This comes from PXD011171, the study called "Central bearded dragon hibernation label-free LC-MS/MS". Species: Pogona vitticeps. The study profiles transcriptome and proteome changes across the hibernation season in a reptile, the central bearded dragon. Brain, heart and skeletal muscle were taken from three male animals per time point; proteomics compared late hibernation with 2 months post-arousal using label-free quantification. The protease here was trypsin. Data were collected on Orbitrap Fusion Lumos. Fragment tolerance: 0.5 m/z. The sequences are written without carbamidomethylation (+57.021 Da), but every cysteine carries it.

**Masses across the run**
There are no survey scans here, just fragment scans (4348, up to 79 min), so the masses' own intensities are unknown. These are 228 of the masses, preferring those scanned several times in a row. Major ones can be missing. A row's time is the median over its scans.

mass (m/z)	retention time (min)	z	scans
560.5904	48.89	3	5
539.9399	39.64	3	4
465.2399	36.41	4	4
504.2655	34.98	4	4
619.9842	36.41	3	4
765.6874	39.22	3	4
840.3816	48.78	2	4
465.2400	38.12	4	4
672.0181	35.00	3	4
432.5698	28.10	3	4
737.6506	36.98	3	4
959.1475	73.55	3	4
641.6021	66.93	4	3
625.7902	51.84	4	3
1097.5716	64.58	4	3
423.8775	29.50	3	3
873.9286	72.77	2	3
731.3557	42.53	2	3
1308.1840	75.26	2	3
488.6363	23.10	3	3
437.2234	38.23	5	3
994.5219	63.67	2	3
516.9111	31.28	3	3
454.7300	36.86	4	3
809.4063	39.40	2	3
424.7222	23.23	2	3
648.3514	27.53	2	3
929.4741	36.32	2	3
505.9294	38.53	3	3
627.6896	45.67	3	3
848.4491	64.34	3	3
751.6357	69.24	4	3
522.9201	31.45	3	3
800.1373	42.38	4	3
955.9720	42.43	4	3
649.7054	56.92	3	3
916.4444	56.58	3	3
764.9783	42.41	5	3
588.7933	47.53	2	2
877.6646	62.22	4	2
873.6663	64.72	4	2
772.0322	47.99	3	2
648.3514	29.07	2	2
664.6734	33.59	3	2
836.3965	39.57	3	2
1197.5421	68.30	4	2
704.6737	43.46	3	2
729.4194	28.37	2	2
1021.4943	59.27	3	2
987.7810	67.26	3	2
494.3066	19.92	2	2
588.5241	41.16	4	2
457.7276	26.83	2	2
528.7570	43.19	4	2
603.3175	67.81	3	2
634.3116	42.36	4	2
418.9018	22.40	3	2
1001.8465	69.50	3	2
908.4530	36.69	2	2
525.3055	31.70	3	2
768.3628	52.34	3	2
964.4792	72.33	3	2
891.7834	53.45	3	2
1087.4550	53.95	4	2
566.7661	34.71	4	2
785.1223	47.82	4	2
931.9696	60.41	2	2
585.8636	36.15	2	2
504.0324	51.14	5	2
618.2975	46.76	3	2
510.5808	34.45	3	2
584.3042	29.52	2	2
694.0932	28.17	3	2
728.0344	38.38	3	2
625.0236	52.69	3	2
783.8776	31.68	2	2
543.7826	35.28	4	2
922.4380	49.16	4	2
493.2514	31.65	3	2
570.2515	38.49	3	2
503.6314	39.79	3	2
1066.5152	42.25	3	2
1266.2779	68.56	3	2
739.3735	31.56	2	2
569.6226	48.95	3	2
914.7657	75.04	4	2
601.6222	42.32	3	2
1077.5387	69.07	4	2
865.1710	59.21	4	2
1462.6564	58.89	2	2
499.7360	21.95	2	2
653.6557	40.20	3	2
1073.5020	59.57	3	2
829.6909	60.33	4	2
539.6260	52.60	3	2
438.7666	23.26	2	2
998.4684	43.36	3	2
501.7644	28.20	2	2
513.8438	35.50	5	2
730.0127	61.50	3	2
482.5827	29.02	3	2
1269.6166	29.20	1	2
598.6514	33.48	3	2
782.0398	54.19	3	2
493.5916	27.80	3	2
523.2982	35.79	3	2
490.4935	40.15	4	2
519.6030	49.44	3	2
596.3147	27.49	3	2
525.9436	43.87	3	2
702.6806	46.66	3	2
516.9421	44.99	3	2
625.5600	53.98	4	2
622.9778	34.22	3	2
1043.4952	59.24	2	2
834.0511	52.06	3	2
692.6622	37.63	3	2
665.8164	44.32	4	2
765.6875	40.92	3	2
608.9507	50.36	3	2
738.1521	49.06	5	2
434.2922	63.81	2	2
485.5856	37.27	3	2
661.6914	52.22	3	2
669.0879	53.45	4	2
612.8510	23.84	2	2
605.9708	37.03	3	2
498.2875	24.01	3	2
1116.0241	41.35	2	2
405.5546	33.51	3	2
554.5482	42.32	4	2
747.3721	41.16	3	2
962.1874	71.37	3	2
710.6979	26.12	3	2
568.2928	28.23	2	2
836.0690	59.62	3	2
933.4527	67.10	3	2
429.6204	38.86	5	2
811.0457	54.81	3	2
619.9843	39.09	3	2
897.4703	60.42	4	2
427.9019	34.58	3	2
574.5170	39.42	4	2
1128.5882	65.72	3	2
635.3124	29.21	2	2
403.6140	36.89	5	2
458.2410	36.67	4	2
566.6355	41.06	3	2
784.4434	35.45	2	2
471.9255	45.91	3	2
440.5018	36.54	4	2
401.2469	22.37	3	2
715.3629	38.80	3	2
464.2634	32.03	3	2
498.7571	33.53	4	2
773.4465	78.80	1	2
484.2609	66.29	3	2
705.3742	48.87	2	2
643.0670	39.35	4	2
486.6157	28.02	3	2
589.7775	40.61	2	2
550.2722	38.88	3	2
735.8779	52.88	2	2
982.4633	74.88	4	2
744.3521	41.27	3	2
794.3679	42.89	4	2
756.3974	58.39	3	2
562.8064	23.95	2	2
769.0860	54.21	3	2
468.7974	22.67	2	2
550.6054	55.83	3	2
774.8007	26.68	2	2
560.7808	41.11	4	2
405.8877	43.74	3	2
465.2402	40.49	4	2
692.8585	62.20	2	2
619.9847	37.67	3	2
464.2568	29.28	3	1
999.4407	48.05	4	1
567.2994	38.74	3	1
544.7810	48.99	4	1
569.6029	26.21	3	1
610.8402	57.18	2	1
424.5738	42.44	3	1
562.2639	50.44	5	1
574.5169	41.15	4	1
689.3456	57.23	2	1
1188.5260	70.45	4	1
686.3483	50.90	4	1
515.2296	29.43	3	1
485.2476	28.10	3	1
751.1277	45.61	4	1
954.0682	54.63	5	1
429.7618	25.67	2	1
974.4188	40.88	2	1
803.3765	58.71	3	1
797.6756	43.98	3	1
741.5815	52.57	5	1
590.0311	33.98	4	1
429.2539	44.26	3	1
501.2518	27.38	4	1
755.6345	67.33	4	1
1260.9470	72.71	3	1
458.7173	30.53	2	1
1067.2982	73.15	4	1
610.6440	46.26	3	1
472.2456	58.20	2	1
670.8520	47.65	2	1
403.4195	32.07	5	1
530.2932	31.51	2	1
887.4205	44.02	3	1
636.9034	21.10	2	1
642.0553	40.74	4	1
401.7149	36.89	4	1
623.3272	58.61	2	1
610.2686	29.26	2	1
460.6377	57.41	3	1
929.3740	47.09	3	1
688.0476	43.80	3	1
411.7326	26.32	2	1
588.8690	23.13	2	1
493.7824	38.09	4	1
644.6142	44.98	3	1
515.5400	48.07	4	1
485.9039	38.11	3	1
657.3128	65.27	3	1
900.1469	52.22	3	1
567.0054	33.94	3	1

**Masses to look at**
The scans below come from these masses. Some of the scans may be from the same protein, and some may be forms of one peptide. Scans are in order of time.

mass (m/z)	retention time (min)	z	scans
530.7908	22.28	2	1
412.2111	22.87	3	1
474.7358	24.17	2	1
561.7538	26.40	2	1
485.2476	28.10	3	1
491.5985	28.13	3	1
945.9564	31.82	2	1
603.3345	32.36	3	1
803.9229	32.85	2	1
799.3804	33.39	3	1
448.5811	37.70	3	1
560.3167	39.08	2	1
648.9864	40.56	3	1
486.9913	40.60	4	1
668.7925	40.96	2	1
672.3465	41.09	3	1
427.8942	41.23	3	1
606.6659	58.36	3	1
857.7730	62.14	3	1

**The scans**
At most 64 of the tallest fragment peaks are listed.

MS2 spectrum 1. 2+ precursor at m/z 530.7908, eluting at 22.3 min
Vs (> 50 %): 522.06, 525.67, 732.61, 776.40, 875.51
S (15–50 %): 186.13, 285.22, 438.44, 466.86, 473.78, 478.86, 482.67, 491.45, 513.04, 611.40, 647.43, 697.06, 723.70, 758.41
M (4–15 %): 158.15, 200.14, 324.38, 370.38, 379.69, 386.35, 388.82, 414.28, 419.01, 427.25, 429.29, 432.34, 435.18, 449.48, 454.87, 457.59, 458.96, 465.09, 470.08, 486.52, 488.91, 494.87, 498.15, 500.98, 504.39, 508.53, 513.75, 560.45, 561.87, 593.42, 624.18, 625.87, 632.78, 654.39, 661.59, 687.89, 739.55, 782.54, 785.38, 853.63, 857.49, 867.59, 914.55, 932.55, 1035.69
Call: NAVESKREK
Confidence in the match: 0.99
Ion assignments: 432.34 (y3) | 560.45 (y4) | 647.43 (y5) | 324.38 (y5²⁺) | 776.40 (y6) | 388.82 (y6²⁺) | 875.51 (y7) | 438.44 (y7²⁺) | 473.78 (y8²⁺) | 186.13 (b2) | 285.22 (b3) | 785.38 (b7) | 914.55 (b8) | 758.41 (y6-H2O) | 857.49 (y7-H2O) | 429.29 (y7-H2O²⁺) | 611.40 (b6-H2O) | 158.15 (a2) | 522.06 (p-H2O²⁺)

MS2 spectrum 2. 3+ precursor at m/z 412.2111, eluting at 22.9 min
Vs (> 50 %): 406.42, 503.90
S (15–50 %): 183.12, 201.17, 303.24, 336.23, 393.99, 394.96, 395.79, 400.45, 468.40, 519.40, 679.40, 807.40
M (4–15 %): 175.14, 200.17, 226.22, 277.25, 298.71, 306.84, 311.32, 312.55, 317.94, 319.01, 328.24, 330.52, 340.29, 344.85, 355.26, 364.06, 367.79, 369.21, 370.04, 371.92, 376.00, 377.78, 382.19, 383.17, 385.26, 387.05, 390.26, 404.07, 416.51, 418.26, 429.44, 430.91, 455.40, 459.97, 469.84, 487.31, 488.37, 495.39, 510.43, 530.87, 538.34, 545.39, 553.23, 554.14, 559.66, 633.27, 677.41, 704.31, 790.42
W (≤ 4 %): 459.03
Call: EVAKQCTDKR
Confidence in the match: 0.99
Ion assignments: 175.14 (y1) | 303.24 (y2) | 418.26 (y3) | 519.40 (y4) | 679.40 (y5) | 340.29 (y5²⁺) | 807.40 (y6) | 468.40 (y7²⁺) | 503.90 (y8²⁺) | 336.23 (y8³⁺) | 530.87 (b9²⁺) | 790.42 (y6-NH3) | 538.34 (b5-H2O) | 201.17 (a2) | 406.42 (p-H2O³⁺)

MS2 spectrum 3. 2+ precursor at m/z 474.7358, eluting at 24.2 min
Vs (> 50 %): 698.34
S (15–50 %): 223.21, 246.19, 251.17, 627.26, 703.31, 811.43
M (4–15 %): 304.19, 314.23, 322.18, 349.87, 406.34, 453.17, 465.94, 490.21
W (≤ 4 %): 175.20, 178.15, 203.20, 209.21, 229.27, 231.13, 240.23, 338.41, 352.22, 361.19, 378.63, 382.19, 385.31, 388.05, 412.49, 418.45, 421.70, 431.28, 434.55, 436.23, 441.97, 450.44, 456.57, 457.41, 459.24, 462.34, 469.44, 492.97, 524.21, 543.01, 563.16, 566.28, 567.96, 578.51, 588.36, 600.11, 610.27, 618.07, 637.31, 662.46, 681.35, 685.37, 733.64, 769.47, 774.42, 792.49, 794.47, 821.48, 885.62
Call: HLAHEDAR
Confidence in the match: 0.99
Ion assignments: 175.20 (y1) | 246.19 (y2) | 361.19 (y3) | 490.21 (y4) | 627.26 (y5) | 314.23 (y5²⁺) | 698.34 (y6) | 349.87 (y6²⁺) | 811.43 (y7) | 406.34 (y7²⁺) | 251.17 (b2) | 322.18 (b3) | 588.36 (b5) | 703.31 (b6) | 681.35 (y6-NH3) | 304.19 (b3-H2O) | 223.21 (a2) | 465.94 (p-H2O²⁺)

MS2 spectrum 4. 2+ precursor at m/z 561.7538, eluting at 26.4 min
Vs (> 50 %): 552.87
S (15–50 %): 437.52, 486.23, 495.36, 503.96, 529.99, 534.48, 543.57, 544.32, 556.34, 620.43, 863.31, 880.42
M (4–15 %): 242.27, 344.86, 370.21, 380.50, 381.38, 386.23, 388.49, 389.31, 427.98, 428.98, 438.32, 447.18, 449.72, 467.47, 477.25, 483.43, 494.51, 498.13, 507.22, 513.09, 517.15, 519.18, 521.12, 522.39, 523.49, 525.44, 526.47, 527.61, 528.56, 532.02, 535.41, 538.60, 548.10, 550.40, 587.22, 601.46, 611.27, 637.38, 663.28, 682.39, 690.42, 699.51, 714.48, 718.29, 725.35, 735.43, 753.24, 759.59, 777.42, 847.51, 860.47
Call: unassigned

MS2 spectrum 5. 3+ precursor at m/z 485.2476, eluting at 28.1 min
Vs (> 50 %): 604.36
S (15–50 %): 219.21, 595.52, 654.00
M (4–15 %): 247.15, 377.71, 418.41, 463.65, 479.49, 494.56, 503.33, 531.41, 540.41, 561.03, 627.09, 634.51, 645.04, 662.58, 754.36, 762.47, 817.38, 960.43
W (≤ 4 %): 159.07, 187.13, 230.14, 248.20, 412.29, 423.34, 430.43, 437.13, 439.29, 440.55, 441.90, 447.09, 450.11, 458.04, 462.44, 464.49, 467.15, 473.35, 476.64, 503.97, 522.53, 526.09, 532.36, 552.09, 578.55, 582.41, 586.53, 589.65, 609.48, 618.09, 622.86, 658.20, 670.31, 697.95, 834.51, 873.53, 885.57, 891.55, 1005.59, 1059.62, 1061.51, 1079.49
Call: FVSDNETERKTK
Confidence in the match: 0.99
Ion assignments: 762.47 (y6) | 891.55 (y7) | 1005.59 (y8) | 503.33 (y8²⁺) | 561.03 (y9²⁺) | 604.36 (y10²⁺) | 654.00 (y11²⁺) | 247.15 (b2) | 219.21 (a2) | 595.52 (y10-H2O²⁺ or b10-NH3²⁺) | 479.49 (p-H2O³⁺)

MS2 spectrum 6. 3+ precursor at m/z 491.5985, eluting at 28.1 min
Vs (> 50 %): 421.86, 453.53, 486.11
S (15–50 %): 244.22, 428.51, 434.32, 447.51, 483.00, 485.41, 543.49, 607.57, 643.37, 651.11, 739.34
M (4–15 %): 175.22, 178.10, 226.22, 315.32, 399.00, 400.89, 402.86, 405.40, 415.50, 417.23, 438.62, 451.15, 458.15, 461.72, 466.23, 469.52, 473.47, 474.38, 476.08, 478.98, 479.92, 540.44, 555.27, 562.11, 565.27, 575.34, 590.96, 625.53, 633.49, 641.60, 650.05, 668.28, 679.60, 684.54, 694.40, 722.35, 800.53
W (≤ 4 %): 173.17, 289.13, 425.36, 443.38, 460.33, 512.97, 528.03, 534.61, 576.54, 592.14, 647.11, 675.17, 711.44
Call: DGSKERPKSALER
Confidence in the match: 0.99
Ion assignments: 175.22 (y1) | 417.23 (y3) | 575.34 (y5) | 800.53 (y7) | 400.89 (y7²⁺) | 478.98 (y8²⁺) | 543.49 (y9²⁺) | 607.57 (y10²⁺) | 651.11 (y11²⁺) | 434.32 (y11³⁺) | 453.53 (y12³⁺) | 173.17 (b2) | 576.54 (y5 iso1)

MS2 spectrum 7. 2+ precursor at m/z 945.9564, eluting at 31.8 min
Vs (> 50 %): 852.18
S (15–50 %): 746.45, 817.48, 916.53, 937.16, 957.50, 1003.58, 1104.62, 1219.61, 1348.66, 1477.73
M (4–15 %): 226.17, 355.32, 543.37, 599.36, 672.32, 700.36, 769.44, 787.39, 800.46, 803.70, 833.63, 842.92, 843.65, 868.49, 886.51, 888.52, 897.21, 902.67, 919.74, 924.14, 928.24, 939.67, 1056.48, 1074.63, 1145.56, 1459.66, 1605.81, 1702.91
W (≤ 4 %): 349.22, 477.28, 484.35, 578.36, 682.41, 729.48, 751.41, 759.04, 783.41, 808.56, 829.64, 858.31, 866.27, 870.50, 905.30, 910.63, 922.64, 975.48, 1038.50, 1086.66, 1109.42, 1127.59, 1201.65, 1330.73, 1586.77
Call: STPKEEDTSVAPATQSSR
Confidence in the match: 0.99
Ion assignments: 349.22 (y3) | 477.28 (y4) | 578.36 (y5) | 746.45 (y7) | 817.48 (y8) | 916.53 (y9) | 1003.58 (y10) | 1104.62 (y11) | 1219.61 (y12) | 1348.66 (y13) | 1477.73 (y14) | 1605.81 (y15) | 1702.91 (y16) | 852.18 (y16²⁺) | 902.67 (y17²⁺) | 543.37 (b5) | 672.32 (b6) | 787.39 (b7) | 888.52 (b8) | 975.48 (b9) | 1074.63 (b10) | 1145.56 (b11) | 729.48 (y7-NH3) | 800.46 (y8-NH3) | 1086.66 (y11-H2O) | 1201.65 (y12-H2O) | 1330.73 (y13-H2O) | 1459.66 (y14-H2O) | 769.44 (b7-H2O) | 870.50 (b8-H2O) | 957.50 (b9-H2O) | 1056.48 (b10-H2O) | 1127.59 (b11-H2O) | 937.16 (p-H2O²⁺)

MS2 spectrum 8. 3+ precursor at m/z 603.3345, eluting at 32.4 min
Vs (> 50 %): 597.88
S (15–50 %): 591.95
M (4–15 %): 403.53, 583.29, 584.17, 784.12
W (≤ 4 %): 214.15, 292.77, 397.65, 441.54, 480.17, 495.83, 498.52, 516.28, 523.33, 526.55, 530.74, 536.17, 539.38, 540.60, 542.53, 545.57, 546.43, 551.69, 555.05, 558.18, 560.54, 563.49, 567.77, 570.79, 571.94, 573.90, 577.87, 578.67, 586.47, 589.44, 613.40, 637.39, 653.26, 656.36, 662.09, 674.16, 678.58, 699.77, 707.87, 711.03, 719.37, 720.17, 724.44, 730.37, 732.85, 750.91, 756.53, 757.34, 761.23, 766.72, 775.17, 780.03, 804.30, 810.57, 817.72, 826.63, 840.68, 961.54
Call: QLEDDKPRLERRPR
Confidence in the match: 0.99
Ion assignments: 540.60 (y8²⁺) | 662.09 (y10²⁺) | 784.12 (y12²⁺) | 817.72 (b13²⁺) | 775.17 (y12-H2O²⁺) | 583.29 (b5-H2O)

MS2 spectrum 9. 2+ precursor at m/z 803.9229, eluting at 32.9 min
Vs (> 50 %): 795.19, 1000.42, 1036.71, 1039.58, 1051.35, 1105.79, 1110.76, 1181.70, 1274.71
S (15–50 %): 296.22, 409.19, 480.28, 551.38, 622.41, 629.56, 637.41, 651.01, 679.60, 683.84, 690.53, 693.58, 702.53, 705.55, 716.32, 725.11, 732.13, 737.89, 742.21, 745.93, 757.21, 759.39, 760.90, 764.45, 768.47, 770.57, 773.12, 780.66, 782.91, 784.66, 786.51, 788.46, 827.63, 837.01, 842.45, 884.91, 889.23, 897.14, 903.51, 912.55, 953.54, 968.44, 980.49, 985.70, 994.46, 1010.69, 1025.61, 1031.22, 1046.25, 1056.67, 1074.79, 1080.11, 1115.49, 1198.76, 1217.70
Call: SAHLAAAAAPAREASGR
Confidence in the match: 0.99
Ion assignments: 985.70 (y10) | 1056.67 (y11) | 1198.76 (y13) | 725.11 (y15²⁺) | 296.22 (b3) | 409.19 (b4) | 480.28 (b5) | 551.38 (b6) | 622.41 (b7) | 693.58 (b8) | 764.45 (b9) | 1217.70 (b13) | 795.19 (p-H2O²⁺)

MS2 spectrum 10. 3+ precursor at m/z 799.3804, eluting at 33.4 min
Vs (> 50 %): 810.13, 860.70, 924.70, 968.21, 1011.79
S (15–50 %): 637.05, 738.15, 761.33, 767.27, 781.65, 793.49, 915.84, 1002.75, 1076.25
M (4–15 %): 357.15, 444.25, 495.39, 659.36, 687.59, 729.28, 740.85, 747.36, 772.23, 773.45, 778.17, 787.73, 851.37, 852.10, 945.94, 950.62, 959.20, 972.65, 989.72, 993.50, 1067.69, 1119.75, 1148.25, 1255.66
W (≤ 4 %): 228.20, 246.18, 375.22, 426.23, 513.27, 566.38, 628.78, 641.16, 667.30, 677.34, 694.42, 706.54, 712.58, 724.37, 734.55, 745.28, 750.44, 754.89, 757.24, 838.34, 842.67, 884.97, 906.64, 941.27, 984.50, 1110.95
Call: TGSESSQTGSTTPSVGTGPTGRTSR
Confidence in the match: 0.99
Ion assignments: 637.05 (y13²⁺) | 687.59 (y14²⁺) | 738.15 (y15²⁺) | 781.65 (y16²⁺) | 810.13 (y17²⁺) | 924.70 (y19²⁺) | 968.21 (y20²⁺) | 1011.79 (y21²⁺) | 1076.25 (y22²⁺) | 1119.75 (y23²⁺) | 1148.25 (y24²⁺) | 246.18 (b3) | 375.22 (b4) | 959.20 (y20-H2O²⁺) | 1002.75 (y21-H2O²⁺) | 228.20 (b3-H2O) | 357.15 (b4-H2O) | 444.25 (b5-H2O) | 761.33 (b8-NH3) | 860.70 (y18²⁺ or b19²⁺) | 915.84 (y19-H2O²⁺ or y19-NH3²⁺) | 793.49 (p-H2O³⁺)

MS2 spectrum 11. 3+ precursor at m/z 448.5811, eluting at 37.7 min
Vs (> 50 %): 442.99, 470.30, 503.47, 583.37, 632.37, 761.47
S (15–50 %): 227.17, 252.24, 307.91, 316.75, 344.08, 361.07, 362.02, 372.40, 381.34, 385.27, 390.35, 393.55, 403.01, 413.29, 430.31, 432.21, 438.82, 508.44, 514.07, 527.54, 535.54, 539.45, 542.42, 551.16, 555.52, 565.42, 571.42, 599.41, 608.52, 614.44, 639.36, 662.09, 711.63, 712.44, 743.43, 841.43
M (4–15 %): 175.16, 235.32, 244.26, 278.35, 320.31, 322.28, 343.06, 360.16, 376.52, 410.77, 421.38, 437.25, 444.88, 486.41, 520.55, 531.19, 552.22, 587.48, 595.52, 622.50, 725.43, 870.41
Call: SRPELEELRSK
Confidence in the match: 0.99
Ion assignments: 390.35 (y3) | 503.47 (y4) | 252.24 (y4²⁺) | 632.37 (y5) | 316.75 (y5²⁺) | 761.47 (y6) | 381.34 (y6²⁺) | 551.16 (y9²⁺) | 244.26 (b2) | 470.30 (b4) | 583.37 (b5) | 712.44 (b6) | 841.43 (b7) | 421.38 (b7²⁺) | 599.41 (b10²⁺) | 227.17 (b2-NH3) | 442.99 (p-H2O³⁺)

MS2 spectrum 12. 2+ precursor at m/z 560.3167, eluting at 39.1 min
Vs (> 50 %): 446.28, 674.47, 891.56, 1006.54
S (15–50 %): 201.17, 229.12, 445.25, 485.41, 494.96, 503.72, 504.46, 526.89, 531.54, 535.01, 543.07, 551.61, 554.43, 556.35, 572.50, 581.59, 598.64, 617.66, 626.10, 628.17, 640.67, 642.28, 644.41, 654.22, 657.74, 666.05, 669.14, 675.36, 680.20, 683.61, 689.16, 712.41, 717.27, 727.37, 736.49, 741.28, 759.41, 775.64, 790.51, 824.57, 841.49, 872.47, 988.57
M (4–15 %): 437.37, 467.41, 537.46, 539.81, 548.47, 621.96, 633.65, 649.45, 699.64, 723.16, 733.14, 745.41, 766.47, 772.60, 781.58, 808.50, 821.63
Call: IDTDLSKISK
Confidence in the match: 0.55
Close rivals: another sequence or form (confidence 0.45)
Ion assignments: 790.51 (y7) | 891.56 (y8) | 446.28 (y8²⁺) | 1006.54 (y9) | 503.72 (y9²⁺) | 229.12 (b2) | 445.25 (b4) | 988.57 (y9-H2O) | 201.17 (a2) | 551.61 (p-H2O²⁺)

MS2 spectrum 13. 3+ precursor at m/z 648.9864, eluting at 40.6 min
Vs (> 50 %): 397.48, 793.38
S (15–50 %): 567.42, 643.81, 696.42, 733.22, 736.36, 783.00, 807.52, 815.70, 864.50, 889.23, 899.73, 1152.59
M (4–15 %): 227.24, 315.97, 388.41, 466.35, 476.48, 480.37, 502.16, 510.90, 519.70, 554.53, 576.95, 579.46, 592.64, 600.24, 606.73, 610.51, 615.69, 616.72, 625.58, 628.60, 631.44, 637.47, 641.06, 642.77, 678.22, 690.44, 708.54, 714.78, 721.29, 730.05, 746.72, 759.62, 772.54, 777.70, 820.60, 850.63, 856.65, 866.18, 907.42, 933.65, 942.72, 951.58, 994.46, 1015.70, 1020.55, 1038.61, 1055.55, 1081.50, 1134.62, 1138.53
Call: SKHLLEVGSSNPESSMSR
Confidence in the match: 0.99
Ion assignments: 480.37 (y4) | 567.42 (y5) | 696.42 (y6) | 793.38 (y7) | 397.48 (y7²⁺) | 907.42 (y8) | 994.46 (y9) | 1081.50 (y10) | 1138.53 (y11) | 466.35 (b4) | 579.46 (b5) | 708.54 (b6) | 807.52 (b7) | 864.50 (b8) | 951.58 (b9) | 476.48 (b9²⁺) | 1038.61 (b10) | 519.70 (b10²⁺) | 1152.59 (b11) | 576.95 (b11²⁺) | 625.58 (b12²⁺) | 733.22 (b14²⁺) | 933.65 (b9-H2O) | 1020.55 (b10-H2O) | 510.90 (b10-H2O²⁺) | 1134.62 (b11-H2O)

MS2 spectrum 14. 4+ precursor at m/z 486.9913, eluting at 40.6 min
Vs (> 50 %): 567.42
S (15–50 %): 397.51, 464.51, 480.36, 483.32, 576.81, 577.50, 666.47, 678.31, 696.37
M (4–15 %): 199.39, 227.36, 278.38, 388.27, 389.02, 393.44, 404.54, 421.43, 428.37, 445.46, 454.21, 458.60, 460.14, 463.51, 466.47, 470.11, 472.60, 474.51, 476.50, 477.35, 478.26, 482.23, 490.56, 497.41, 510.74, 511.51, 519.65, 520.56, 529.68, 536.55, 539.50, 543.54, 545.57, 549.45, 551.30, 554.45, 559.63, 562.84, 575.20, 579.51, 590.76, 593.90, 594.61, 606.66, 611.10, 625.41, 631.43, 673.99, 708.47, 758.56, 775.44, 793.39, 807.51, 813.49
Same neutral mass as scan 13, in a different charge state and at about the same time. Shared peaks include scan 13's b7, b9²⁺, b11²⁺, y4, y5, y6, y7 and y7²⁺.
Call: SKHLLEVGSSNPESSMSR
Confidence in the match: 0.99
Ion assignments: 393.44 (y3) | 480.36 (y4) | 567.42 (y5) | 696.37 (y6) | 793.39 (y7) | 397.51 (y7²⁺) | 466.47 (b4) | 579.51 (b5) | 708.47 (b6) | 807.51 (b7) | 476.50 (b9²⁺) | 576.81 (b11²⁺) | 549.45 (y5-H2O) | 775.44 (y7-H2O)

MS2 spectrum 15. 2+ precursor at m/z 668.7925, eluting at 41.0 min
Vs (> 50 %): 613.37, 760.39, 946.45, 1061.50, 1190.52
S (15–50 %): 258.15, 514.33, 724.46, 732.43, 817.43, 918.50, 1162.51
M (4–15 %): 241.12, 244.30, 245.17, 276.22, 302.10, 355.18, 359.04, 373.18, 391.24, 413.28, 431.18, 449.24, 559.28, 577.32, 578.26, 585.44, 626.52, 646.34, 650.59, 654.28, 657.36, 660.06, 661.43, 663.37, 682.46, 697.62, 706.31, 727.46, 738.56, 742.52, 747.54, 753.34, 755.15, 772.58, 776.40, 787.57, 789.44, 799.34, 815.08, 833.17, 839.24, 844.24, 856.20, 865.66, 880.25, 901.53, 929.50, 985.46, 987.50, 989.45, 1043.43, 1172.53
Call: RQNDVFGEDEQ
Confidence in the match: 0.99
Ion assignments: 276.22 (y2) | 391.24 (y3) | 577.32 (y5) | 724.46 (y6) | 514.33 (b4) | 613.37 (b5) | 760.39 (b6) | 817.43 (b7) | 946.45 (b8) | 1061.50 (b9) | 1190.52 (b10) | 258.15 (y2-H2O) | 373.18 (y3-H2O) | 559.28 (y5-H2O) | 706.31 (y6-H2O) | 799.34 (b7-H2O) | 929.50 (b8-NH3) | 1043.43 (b9-H2O) | 1172.53 (b10-H2O) | 585.44 (a5) | 732.43 (a6) | 789.44 (a7) | 918.50 (a8) | 1162.51 (y10-H2O or a10) | 660.06 (p-H2O²⁺)

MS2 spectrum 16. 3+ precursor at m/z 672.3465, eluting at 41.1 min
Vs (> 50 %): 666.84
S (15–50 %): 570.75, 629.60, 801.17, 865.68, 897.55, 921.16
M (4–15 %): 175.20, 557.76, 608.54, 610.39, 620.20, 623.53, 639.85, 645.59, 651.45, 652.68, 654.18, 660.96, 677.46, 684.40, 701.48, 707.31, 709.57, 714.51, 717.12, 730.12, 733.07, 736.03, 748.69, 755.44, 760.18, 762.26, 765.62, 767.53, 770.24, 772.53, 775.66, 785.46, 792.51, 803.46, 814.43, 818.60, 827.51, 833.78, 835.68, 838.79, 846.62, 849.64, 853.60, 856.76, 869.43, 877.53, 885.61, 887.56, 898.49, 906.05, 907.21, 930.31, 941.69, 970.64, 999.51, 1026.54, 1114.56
Call: EREAANESLNVTLQRER
Confidence in the match: 0.99
Ion assignments: 175.20 (y1) | 701.48 (y5) | 608.54 (y10²⁺) | 730.12 (y12²⁺) | 765.62 (y13²⁺) | 801.17 (y14²⁺) | 865.68 (y15²⁺) | 629.60 (y16³⁺) | 887.56 (b8) | 1114.56 (b10) | 557.76 (b10²⁺) | 714.51 (b13²⁺) | 921.16 (b16²⁺) | 684.40 (y5-NH3) | 785.46 (y6-NH3) | 654.18 (b6-NH3) | 869.43 (b8-H2O) | 856.76 (b15²⁺ or y15-H2O²⁺)

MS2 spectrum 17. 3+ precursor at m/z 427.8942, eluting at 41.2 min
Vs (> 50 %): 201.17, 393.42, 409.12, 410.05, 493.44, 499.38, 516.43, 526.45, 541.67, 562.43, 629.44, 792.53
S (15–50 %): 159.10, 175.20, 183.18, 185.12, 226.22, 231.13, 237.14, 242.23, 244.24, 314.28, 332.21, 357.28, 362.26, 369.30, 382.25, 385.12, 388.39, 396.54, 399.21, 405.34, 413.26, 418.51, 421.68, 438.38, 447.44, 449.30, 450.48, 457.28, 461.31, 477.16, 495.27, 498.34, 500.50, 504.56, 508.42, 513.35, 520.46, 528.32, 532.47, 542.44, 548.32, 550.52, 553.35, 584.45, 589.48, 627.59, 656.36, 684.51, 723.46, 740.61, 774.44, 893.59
Call: SADDTYIQLKK
Confidence in the match: 0.99
Ion assignments: 388.39 (y3) | 516.43 (y4) | 629.44 (y5) | 792.53 (y6) | 893.59 (y7) | 447.44 (y7²⁺) | 562.43 (y9²⁺) | 399.21 (y10³⁺) | 159.10 (b2) | 498.34 (y4-H2O) | 553.35 (y9-H2O²⁺)

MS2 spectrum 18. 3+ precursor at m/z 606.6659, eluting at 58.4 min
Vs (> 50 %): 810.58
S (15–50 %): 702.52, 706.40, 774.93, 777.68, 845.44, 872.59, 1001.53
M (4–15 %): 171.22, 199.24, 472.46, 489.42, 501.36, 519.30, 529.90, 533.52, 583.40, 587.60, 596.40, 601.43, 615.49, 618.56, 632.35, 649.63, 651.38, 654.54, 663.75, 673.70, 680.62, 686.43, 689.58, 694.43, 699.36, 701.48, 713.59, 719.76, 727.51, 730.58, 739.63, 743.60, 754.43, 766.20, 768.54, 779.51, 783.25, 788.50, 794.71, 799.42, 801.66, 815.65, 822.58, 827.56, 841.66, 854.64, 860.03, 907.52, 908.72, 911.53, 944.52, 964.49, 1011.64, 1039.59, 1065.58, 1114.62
Call: VVAAVRESVQFLESQR
Confidence in the match: 0.99
Ion assignments: 519.30 (y4) | 632.35 (y5) | 779.51 (y6) | 907.52 (y7) | 739.63 (y12²⁺) | 774.93 (y13²⁺) | 810.58 (y14²⁺) | 860.03 (y15²⁺) | 199.24 (b2) | 596.40 (b6) | 911.53 (b9) | 1039.59 (b10) | 822.58 (b15²⁺) | 801.66 (y14-H2O²⁺) | 171.22 (a2 or b4²⁺)

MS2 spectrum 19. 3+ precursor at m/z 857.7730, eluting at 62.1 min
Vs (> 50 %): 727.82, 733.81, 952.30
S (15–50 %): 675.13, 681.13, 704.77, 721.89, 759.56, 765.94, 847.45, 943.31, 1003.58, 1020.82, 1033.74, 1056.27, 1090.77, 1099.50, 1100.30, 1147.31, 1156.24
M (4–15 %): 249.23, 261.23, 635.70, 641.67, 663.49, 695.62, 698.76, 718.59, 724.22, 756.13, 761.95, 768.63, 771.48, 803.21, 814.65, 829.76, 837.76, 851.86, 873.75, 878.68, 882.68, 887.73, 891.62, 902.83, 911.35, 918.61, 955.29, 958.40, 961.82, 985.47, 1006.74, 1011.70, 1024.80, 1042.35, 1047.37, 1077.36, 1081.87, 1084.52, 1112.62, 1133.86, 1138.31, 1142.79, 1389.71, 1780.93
Call: EFTEGVKPDWTITRIEHASLLE
Confidence in the match: 0.99
Ion assignments: 261.23 (y2) | 911.35 (y8) | 641.67 (y11²⁺) | 1780.93 (y15) | 955.29 (y16²⁺) | 765.94 (y20³⁺) | 663.49 (b6) | 1003.58 (b9) | 887.73 (b15²⁺) | 952.30 (b16²⁺) | 1020.82 (b17²⁺) | 681.13 (b17³⁺) | 1056.27 (b18²⁺) | 704.77 (b18³⁺) | 1099.50 (b19²⁺) | 733.81 (b19³⁺) | 1156.24 (b20²⁺) | 985.47 (b9-H2O) | 878.68 (b15-H2O²⁺) | 1011.70 (b17-H2O²⁺) | 1090.77 (b19-H2O²⁺) | 1147.31 (b20-H2O²⁺) | 249.23 (a2) | 851.86 (p-H2O³⁺)

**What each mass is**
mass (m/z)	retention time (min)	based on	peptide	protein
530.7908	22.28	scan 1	NAVESKREK	PLEKHA7
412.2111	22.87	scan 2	EVAKQCTDKR	VCL
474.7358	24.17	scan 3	HLAHEDAR	NIPSNAP3A
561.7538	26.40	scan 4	unassigned	-
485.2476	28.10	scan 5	FVSDNETERKTK	MAIP1
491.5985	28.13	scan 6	DGSKERPKSALER	PLEKHA7
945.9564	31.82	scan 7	STPKEEDTSVAPATQSSR	EIF4B
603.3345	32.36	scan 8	QLEDDKPRLERRPR	EIF4B
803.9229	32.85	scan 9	SAHLAAAAAPAREASGR	SDHB
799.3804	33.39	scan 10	TGSESSQTGSTTPSVGTGPTGRTSR	EIF4B
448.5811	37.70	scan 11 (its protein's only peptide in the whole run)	SRPELEELRSK	MRPL48 (rests on one peptide)
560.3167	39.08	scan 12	IDTDLSKISK (uncertain)	SDHB, if the peptide is right
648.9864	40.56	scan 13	SKHLLEVGSSNPESSMSR	PLEKHA7
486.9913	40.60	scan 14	SKHLLEVGSSNPESSMSR	PLEKHA7
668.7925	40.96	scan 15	RQNDVFGEDEQ	GDI1
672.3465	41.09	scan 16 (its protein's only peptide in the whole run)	EREAANESLNVTLQRER	CHCHD6 (rests on one peptide)
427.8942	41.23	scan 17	SADDTYIQLKK	PLEKHA7
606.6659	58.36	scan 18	VVAAVRESVQFLESQR	NIPSNAP3A
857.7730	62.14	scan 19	EFTEGVKPDWTITRIEHASLLE	MAIP1

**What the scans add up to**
- Scans 1, 6, 13, 14 and 17: 4 peptides of Pleckstrin homology domain-containing family A member 7 isoform X1 (PLEKHA7, A0A6J0UKF7). These scans cover residues 360-386, 656-666 and 1048-1060 of its 1290 residues.
- Scans 3 and 18: 2 peptides of Protein NipSnap homolog 3A (NIPSNAP3A, A0A6J0U8V8). These scans cover residues 219-242 of its 255 residues.
- Scans 5 and 19: 2 peptides of M-AAA protease-interacting protein 1, mitochondrial (MAIP1, A0A6J0TRR2). These scans cover residues 212-223 and 235-256 of its 256 residues.
- Scans 7, 8 and 10: 3 peptides of Eukaryotic translation initiation factor 4B (EIF4B, A0A6J0SHE3). These scans cover residues 338-355, 389-402 and 419-443 of its 624 residues.